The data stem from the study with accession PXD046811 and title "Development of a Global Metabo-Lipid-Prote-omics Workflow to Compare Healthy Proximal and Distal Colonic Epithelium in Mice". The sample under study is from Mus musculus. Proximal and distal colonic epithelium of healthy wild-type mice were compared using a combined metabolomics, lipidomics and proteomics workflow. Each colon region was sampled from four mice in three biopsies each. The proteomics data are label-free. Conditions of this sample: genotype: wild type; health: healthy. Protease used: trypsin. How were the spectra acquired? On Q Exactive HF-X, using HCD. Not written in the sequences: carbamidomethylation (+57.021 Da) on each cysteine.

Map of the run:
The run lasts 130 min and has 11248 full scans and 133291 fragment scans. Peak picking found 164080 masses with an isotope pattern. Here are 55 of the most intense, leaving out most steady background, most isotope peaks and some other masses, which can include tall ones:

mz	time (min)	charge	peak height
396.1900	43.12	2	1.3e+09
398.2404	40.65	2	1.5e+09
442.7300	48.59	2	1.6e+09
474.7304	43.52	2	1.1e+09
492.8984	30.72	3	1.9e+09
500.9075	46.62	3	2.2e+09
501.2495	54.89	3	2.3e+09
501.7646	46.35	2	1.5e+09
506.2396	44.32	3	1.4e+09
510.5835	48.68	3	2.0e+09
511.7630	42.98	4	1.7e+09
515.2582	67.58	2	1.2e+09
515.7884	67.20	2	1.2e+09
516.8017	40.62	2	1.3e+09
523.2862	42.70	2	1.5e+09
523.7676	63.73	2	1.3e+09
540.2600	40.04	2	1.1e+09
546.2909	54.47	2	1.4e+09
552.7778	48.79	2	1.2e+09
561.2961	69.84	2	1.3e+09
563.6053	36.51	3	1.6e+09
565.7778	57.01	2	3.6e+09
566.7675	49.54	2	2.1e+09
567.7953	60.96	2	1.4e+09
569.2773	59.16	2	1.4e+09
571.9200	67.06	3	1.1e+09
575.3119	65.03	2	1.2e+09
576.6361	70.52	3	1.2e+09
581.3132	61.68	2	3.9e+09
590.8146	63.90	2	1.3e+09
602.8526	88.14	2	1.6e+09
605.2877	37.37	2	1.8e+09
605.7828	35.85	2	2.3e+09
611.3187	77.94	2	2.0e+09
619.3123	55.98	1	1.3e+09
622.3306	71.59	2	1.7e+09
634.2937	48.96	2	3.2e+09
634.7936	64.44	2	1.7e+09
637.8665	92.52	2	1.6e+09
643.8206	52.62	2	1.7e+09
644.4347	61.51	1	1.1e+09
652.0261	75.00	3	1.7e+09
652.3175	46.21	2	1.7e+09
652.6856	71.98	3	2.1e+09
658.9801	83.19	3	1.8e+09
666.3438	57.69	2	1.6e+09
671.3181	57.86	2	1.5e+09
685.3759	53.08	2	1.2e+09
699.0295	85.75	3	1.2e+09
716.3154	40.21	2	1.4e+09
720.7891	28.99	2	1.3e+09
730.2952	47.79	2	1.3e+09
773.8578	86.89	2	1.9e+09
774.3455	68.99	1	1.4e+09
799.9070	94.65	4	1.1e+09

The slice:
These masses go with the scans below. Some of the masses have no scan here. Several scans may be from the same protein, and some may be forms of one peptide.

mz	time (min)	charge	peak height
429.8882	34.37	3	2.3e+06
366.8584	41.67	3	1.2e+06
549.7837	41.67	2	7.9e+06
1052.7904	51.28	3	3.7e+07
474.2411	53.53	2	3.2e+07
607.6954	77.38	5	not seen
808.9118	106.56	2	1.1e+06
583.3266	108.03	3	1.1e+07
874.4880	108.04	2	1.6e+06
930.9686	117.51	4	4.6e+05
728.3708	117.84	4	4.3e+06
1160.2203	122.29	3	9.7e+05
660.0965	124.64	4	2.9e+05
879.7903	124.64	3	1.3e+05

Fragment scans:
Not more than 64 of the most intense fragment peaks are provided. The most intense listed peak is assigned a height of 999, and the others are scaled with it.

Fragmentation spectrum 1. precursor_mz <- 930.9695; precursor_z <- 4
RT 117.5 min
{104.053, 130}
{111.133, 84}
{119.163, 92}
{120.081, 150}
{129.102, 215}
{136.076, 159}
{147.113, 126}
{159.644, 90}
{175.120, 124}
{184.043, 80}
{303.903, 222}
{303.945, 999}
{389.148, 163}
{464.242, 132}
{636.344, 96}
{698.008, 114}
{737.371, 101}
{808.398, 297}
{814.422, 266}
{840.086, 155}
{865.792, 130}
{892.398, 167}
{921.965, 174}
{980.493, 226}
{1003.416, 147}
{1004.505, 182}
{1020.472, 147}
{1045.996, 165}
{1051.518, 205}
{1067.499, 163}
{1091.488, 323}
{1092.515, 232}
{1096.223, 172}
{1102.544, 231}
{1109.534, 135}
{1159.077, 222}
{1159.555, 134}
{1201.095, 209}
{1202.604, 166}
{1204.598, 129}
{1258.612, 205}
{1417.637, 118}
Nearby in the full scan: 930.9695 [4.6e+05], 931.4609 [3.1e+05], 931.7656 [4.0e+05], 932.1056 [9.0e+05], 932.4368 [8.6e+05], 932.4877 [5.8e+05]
Candidates: {"LKITAADRTEGSLEGCLDCLLQALAQNNAETSEK via the M+1 peak": 0.90}
Peak annotations: {"129.102": "y1-H2O", "147.113": "y1", "389.148": "int. CLD", "464.242": "y4", "892.398": "y8", "1003.416": "y9-NH3", "1020.472": "y9", "1045.996": "b19^2+", "1091.488": "y10", "1102.544": "b20^2+", "1159.077": "b21^2+", "1204.598": "y11", "1258.612": "b23^2+", "1417.637": "y26-NH3^2+"}

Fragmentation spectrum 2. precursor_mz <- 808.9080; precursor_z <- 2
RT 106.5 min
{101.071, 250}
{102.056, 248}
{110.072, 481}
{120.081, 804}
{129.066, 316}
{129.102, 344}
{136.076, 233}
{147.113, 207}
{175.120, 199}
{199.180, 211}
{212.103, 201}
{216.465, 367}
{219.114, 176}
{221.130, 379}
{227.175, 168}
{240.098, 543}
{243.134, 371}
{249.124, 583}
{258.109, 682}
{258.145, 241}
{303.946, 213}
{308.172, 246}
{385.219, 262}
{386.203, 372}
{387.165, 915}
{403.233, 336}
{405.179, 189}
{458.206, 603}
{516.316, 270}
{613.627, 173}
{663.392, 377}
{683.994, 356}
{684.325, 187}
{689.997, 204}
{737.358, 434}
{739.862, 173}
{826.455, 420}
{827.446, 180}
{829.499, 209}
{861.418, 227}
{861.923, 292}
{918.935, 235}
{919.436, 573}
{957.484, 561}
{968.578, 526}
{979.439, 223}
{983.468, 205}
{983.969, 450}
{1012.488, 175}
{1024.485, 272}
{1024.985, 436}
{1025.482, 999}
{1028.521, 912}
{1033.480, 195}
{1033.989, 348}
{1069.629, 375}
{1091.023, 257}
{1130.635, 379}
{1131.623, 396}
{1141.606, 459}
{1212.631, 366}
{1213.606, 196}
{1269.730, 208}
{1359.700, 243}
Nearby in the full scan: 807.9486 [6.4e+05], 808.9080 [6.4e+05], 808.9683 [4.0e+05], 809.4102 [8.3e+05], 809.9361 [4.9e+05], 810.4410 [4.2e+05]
Candidates: {"EQFALAMYFIQQK": 0.90}
Peak annotations: {"101.071": "immonium Q", "102.056": "a1", "120.081": "immonium F", "129.102": "y1-H2O", "136.076": "immonium Y", "147.113": "y1", "240.098": "b2-H2O", "258.109": "b2", "258.145": "y2-NH3", "385.219": "y3-H2O", "386.203": "y3-NH3", "387.165": "b3-H2O", "403.233": "y3", "405.179": "b3", "458.206": "b4-H2O", "516.316": "y4", "663.392": "y5", "826.455": "y6", "957.484": "y7", "1028.521": "y8", "1141.606": "y9", "1212.631": "y10", "1359.700": "y11"}

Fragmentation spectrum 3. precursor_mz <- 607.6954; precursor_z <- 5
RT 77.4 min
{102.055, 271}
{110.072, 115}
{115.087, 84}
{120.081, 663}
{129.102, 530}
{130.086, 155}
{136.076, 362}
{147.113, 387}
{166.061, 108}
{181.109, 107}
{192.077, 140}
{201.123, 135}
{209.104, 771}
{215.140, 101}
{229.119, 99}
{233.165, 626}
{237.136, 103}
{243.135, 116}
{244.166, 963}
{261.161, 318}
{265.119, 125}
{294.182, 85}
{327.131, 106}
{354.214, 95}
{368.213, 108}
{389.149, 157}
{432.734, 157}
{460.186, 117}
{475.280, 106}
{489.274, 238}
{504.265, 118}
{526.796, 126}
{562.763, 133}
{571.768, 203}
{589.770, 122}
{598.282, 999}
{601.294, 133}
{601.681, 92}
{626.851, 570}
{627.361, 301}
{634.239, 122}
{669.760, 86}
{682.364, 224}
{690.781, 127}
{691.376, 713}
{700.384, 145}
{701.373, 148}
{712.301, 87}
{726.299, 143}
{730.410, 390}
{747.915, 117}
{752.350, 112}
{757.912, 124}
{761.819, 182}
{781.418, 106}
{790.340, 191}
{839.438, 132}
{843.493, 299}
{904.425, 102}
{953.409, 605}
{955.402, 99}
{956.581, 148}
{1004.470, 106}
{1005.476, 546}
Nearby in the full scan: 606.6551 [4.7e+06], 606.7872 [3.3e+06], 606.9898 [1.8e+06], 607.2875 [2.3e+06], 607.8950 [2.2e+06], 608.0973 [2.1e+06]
Candidates: {"ESGDHEEEDKEIAALEGERPLPVEVEK": 0.60}
Peak annotations: {"102.055": "a1", "110.072": "immonium H", "129.102": "y1-H2O", "130.086": "y1-NH3", "147.113": "y1", "504.265": "y4", "626.851": "y11^2+", "634.239": "b11-H2O^2+", "682.364": "y6-H2O", "690.781": "b12-H2O^2+", "691.376": "y12^2+", "700.384": "y6", "726.299": "b13-H2O^2+", "747.915": "y13^2+", "761.819": "b14-H2O^2+"}

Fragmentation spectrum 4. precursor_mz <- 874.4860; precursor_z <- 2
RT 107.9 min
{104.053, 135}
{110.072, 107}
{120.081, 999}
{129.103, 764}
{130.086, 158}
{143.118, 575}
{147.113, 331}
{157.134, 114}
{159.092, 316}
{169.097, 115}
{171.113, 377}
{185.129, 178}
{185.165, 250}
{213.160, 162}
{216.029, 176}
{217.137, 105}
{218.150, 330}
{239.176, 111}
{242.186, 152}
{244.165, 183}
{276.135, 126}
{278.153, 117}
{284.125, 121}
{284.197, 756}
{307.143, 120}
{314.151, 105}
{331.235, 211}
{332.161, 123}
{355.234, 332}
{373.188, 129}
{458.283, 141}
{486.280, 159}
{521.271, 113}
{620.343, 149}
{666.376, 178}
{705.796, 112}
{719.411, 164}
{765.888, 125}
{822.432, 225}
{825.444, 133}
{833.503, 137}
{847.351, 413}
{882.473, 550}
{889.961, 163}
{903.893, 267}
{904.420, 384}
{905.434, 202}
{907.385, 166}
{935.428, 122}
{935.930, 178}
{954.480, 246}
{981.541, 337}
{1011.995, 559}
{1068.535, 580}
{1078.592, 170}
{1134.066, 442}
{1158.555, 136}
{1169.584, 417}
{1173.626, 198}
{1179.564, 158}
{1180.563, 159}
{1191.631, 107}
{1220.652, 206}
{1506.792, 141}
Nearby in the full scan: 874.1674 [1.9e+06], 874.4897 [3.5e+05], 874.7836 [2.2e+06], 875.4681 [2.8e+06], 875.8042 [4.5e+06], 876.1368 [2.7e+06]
Candidates: {"LKAEEVAFWTELLAK": 0.90}
Peak annotations: {"120.081": "immonium F", "129.103": "y1-H2O", "130.086": "y1-NH3", "147.113": "y1", "159.092": "immonium W", "218.150": "y2", "242.186": "b2", "331.235": "y3", "1078.592": "y9", "1506.792": "y13"}
Likely also present: LVEGILHAPDAGWGNLVYVVNYPK (3+, m/z 875.47): b2 213.160, y2 244.165, y4 521.271, y5 620.343, y6 719.411, y7 882.473, y8 981.541, b12 1173.626

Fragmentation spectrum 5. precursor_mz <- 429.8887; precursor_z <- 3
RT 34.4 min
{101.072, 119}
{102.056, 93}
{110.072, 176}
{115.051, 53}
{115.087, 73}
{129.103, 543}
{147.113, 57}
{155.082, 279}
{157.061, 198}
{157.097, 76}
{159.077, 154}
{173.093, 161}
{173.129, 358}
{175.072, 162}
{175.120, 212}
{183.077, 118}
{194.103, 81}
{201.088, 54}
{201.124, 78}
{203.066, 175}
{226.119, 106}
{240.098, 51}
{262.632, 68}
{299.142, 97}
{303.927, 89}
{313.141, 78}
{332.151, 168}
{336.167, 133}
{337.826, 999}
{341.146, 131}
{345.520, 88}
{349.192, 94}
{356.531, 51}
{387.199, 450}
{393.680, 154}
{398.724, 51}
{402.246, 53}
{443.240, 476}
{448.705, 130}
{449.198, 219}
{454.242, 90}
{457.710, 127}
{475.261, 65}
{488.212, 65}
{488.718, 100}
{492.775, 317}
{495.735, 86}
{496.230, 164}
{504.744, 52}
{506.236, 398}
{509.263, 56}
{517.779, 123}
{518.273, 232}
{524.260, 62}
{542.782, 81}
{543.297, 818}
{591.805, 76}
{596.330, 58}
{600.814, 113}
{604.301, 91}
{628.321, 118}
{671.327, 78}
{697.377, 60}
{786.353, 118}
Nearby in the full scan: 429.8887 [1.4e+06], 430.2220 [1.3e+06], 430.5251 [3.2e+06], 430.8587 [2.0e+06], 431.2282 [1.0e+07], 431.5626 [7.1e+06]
Candidates: {"SDTVTRPGPAMR": 0.99}
Peak annotations: {"175.072": "a2", "175.120": "y1", "203.066": "b2", "226.119": "int. GPA", "443.240": "y8^2+", "492.775": "y9^2+", "543.297": "y10^2+", "591.805": "y11-H2O^2+", "600.814": "y11^2+", "628.321": "y6"}

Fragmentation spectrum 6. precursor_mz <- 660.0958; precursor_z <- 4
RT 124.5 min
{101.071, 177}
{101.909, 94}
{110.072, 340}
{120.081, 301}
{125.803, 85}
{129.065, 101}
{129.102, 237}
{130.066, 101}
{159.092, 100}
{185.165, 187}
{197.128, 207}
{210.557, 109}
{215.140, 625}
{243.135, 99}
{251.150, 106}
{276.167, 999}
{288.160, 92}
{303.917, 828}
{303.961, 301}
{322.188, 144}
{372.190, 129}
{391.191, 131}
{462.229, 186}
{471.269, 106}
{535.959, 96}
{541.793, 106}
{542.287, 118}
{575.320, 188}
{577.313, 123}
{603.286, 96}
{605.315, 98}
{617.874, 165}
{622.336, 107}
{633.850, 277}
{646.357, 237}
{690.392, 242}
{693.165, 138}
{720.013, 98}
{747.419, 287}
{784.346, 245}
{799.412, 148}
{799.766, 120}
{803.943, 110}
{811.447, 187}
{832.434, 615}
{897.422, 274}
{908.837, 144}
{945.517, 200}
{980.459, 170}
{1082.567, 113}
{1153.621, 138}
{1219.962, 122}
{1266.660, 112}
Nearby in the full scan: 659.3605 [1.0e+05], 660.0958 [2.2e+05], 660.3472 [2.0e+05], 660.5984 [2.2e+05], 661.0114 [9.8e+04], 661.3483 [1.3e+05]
Candidates: {"EIFMHSGLTQNLLAHIWALADTR": 0.99}
Peak annotations: {"101.071": "immonium Q", "110.072": "immonium H", "120.081": "immonium F", "159.092": "immonium W", "215.140": "a2", "243.135": "b2", "251.150": "int. HI", "276.167": "y2", "288.160": "y5^2+", "322.188": "int. LAH", "372.190": "b3-H2O", "391.191": "y3", "462.229": "y4", "541.793": "y9^2+", "575.320": "y5", "577.313": "y10^2+", "633.850": "y11^2+", "646.357": "y6", "690.392": "y12^2+", "747.419": "y13^2+", "784.346": "b7-H2O", "811.447": "y14^2+", "832.434": "y7", "897.422": "b8-H2O", "945.517": "y8", "1082.567": "y9", "1153.621": "y10"}

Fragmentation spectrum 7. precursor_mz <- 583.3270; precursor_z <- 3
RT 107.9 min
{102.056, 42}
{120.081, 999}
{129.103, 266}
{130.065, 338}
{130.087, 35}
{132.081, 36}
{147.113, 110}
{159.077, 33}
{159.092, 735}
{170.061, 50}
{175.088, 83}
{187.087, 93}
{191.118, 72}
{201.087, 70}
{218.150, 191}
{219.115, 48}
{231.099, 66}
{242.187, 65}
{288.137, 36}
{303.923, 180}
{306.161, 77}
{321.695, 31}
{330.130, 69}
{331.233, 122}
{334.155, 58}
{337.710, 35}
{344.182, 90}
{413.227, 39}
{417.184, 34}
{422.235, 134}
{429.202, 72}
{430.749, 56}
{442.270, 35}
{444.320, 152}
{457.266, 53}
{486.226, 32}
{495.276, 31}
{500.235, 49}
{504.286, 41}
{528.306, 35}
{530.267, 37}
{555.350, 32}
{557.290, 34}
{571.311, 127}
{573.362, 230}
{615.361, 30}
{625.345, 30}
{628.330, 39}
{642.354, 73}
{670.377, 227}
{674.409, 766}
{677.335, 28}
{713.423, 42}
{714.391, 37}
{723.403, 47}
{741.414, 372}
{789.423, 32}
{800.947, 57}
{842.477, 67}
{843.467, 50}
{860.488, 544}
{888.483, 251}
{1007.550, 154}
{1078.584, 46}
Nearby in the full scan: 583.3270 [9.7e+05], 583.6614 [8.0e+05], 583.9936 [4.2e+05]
Same neutral mass as scan 4, in a different charge state and at about the same time. Recurring here: that scan's b2, y1, y2, y3 and y9.
Candidates: {"LKAEEVAFWTELLAK": 0.99}
Peak annotations: {"102.056": "immonium E", "120.081": "immonium F", "129.103": "y1-H2O", "130.087": "y1-NH3", "147.113": "y1", "159.092": "immonium W", "191.118": "int. AF-CO", "201.087": "int. AE", "218.150": "y2", "219.115": "int. AF", "231.099": "int. TE", "242.187": "b2", "288.137": "int. WT", "306.161": "int. FW-CO", "330.130": "int. AEE", "331.233": "y3", "334.155": "int. FW", "337.710": "y6^2+", "344.182": "int. TEL", "422.235": "y7-NH3^2+", "429.202": "int. AEEV", "430.749": "y7^2+", "442.270": "b4", "444.320": "y4", "457.266": "int. TELL", "495.276": "y8-H2O^2+", "504.286": "y8^2+", "555.350": "y5-H2O", "571.311": "b5", "573.362": "y5", "670.377": "b6", "674.409": "y6", "713.423": "a7", "723.403": "b7-H2O", "741.414": "b7", "842.477": "y7-H2O", "843.467": "y7-NH3", "860.488": "y7", "888.483": "b8", "1007.550": "y8", "1078.584": "y9"}

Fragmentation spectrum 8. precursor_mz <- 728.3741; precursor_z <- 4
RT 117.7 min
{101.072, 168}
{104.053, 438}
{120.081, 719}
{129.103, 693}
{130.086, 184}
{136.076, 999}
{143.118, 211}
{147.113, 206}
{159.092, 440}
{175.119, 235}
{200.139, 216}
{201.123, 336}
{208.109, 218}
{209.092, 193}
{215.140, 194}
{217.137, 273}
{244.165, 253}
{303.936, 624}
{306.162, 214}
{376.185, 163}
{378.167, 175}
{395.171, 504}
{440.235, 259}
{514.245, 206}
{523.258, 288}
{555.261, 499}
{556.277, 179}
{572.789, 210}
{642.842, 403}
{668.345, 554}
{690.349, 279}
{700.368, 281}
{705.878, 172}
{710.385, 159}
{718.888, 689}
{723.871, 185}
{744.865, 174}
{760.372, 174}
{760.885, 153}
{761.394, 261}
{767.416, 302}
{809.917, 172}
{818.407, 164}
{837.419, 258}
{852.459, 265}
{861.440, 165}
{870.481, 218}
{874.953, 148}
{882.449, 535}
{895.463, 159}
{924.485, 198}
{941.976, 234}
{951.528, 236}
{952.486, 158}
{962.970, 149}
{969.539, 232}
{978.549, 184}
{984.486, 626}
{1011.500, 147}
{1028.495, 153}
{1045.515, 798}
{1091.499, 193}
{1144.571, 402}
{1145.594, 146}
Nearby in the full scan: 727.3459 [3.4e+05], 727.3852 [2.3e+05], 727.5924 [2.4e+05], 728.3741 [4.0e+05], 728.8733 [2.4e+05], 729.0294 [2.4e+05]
Candidates: {"QPWFAGNKVTYVDFLVYDVLDQHR": 0.90}
Peak annotations: {"101.072": "a1", "120.081": "immonium F", "136.076": "immonium Y", "159.092": "immonium W", "175.119": "y1", "201.123": "int. VT", "208.109": "b2-H2O", "209.092": "b2-NH3", "376.185": "int. DFL", "378.167": "int. YVD", "395.171": "b3-NH3", "440.235": "y3", "514.245": "y8-H2O^2+", "523.258": "y8^2+", "555.261": "y4", "572.789": "y9^2+", "668.345": "y5", "723.871": "prec-H2O^4+", "744.865": "b13-H2O^2+", "760.372": "y12^2+", "767.416": "y6", "809.917": "y13^2+", "818.407": "b14-H2O^2+", "874.953": "b15-H2O^2+", "882.449": "y7", "924.485": "b16-H2O^2+", "941.976": "y15^2+", "1011.500": "b9-NH3", "1028.495": "y8-NH3", "1045.515": "y8", "1144.571": "y9"}

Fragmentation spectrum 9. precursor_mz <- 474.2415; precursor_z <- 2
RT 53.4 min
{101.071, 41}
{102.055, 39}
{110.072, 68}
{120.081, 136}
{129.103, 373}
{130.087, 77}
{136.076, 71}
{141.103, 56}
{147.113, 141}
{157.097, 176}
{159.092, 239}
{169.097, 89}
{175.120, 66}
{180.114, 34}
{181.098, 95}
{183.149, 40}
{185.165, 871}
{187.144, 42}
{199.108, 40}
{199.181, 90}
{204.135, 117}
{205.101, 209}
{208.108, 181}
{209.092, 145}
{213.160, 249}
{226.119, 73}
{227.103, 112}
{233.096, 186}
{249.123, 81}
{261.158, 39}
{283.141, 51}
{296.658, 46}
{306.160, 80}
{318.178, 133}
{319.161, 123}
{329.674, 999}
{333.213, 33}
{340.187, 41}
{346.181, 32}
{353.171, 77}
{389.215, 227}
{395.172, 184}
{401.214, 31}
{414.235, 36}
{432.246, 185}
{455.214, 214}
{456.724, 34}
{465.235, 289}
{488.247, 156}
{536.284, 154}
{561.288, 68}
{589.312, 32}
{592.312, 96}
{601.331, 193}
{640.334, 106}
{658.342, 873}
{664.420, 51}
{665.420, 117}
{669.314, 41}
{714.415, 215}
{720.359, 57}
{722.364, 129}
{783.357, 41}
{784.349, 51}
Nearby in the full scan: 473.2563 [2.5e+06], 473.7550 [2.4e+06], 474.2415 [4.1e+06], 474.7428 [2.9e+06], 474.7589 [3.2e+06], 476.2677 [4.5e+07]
Candidates: {"QPWFAGNK": 0.99}
Peak annotations: {"101.071": "a1", "120.081": "immonium F", "129.103": "y1-H2O", "130.087": "y1-NH3", "147.113": "y1", "159.092": "immonium W", "208.108": "b2-H2O", "209.092": "b2-NH3", "226.119": "b2", "261.158": "y2", "318.178": "y3", "353.171": "y6-NH3^2+", "389.215": "y4", "395.172": "b3-NH3", "465.235": "prec-H2O^2+", "536.284": "y5", "669.314": "b6-H2O", "722.364": "y6", "783.357": "b7-H2O", "784.349": "b7-NH3"}

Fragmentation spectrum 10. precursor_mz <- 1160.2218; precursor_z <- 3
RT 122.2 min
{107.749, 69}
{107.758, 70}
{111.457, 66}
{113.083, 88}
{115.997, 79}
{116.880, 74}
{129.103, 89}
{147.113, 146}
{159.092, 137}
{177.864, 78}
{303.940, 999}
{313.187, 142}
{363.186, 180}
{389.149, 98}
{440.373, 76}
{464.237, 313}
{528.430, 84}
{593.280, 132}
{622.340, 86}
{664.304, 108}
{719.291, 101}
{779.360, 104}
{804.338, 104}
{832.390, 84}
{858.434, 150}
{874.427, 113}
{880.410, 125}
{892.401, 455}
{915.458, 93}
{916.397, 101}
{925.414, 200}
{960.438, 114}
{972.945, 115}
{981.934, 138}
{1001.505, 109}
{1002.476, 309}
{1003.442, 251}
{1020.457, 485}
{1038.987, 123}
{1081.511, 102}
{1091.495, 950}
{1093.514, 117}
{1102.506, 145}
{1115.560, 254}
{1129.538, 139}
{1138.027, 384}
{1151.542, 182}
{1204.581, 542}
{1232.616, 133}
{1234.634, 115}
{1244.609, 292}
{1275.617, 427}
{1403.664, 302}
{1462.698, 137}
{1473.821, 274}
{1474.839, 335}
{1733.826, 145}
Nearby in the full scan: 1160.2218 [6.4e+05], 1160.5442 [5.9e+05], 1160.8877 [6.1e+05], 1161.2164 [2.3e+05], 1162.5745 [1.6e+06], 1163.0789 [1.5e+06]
Candidates: {"ITAADRTEGSLEGCLDCLLQALAQNNAETSEK": 0.99}
Peak annotations: {"129.103": "y1-H2O", "147.113": "y1", "313.187": "int. LQA", "363.186": "y3", "389.149": "int. CLD", "464.237": "y4", "593.280": "y5", "664.304": "y6", "779.360": "b15-NH3^2+", "858.434": "b8", "892.401": "y8", "915.458": "b9", "916.397": "b17-H2O^2+", "925.414": "b17^2+", "972.945": "b18-H2O^2+", "981.934": "b18^2+", "1002.476": "b10", "1003.442": "y9-NH3", "1020.457": "y9", "1091.495": "y10", "1093.514": "b20-H2O^2+", "1102.506": "b20^2+", "1115.560": "b11", "1129.538": "b21-NH3^2+", "1138.027": "b21^2+", "1204.581": "y11", "1244.609": "b12", "1275.617": "y12", "1403.664": "y13"}

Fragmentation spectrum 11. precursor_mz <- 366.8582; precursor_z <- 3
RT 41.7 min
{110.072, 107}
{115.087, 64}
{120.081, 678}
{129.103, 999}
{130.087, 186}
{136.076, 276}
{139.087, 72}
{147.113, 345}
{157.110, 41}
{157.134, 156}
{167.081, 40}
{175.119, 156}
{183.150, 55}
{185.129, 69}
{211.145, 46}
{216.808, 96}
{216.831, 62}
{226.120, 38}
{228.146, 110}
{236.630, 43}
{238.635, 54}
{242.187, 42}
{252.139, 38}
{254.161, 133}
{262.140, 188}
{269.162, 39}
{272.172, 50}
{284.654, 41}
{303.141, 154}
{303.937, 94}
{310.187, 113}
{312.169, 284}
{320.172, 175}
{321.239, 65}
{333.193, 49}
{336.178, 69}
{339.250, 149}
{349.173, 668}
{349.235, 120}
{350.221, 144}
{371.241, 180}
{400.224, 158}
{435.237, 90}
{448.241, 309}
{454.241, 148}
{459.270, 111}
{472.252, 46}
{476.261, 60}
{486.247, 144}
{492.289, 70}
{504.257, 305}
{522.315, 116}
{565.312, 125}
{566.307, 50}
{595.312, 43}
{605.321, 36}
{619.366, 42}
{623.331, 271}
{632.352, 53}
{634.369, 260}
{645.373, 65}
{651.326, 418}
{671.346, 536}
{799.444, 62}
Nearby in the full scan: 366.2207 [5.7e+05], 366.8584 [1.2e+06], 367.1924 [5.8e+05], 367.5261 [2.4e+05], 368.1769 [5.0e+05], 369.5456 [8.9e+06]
Candidates: {"YRPSFVSDK": 0.99}
Peak annotations: {"120.081": "immonium F", "129.103": "y1-H2O", "130.087": "y1-NH3", "136.076": "immonium Y", "147.113": "y1", "262.140": "y2", "320.172": "b2", "349.173": "y3", "448.241": "y4", "476.261": "a4", "486.247": "b4-H2O", "504.257": "b4", "595.312": "y5", "623.331": "a5", "651.326": "b5"}

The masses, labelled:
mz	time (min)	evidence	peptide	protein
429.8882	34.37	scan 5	SDTVTRPGPAMR	Tha1
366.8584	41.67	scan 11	YRPSFVSDK	Ces1c
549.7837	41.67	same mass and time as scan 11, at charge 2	YRPSFVSDK	Ces1c
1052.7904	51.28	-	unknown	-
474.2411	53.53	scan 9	QPWFAGNK	Gstm2
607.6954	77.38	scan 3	ESGDHEEEDKEIAALEGERPLPVEVEK (uncertain)	Hdgf, if the peptide is right
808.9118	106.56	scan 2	EQFALAMYFIQQK	Eps15l1
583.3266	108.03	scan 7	LKAEEVAFWTELLAK	Ces1c
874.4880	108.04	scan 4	LKAEEVAFWTELLAK	Ces1c
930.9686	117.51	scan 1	LKITAADRTEGSLEGCLDCLLQALAQNNAETSEK via the M+1 peak	Rap1gds1
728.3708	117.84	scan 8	QPWFAGNKVTYVDFLVYDVLDQHR	Gstm2
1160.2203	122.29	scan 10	ITAADRTEGSLEGCLDCLLQALAQNNAETSEK	Rap1gds1
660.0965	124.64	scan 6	EIFMHSGLTQNLLAHIWALADTR	Eps15l1
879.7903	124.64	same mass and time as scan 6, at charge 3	EIFMHSGLTQNLLAHIWALADTR	Eps15l1

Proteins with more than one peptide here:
- Scans 1 and 10: 2 peptides of Rap1 GTPase-GDP dissociation stimulator 1 (Rap1gds1, E9Q912). These scans cover residues 11-44 of its 607 residues.
- Scans 2 and 6: 2 peptides of Epidermal growth factor receptor substrate 15-like 1 (Eps15l1, Q60902). These scans cover residues 299-321 and 329-341 of its 907 residues.
- Scans 4, 7 and 11: 2 peptides of Carboxylesterase 1C (Ces1c, P23953). These scans cover residues 438-446 and 526-540 of its 554 residues.
- Scans 8 and 9: 2 peptides of Glutathione S-transferase Mu 2 (Gstm2, P15626). These scans cover residues 145-168 of its 218 residues.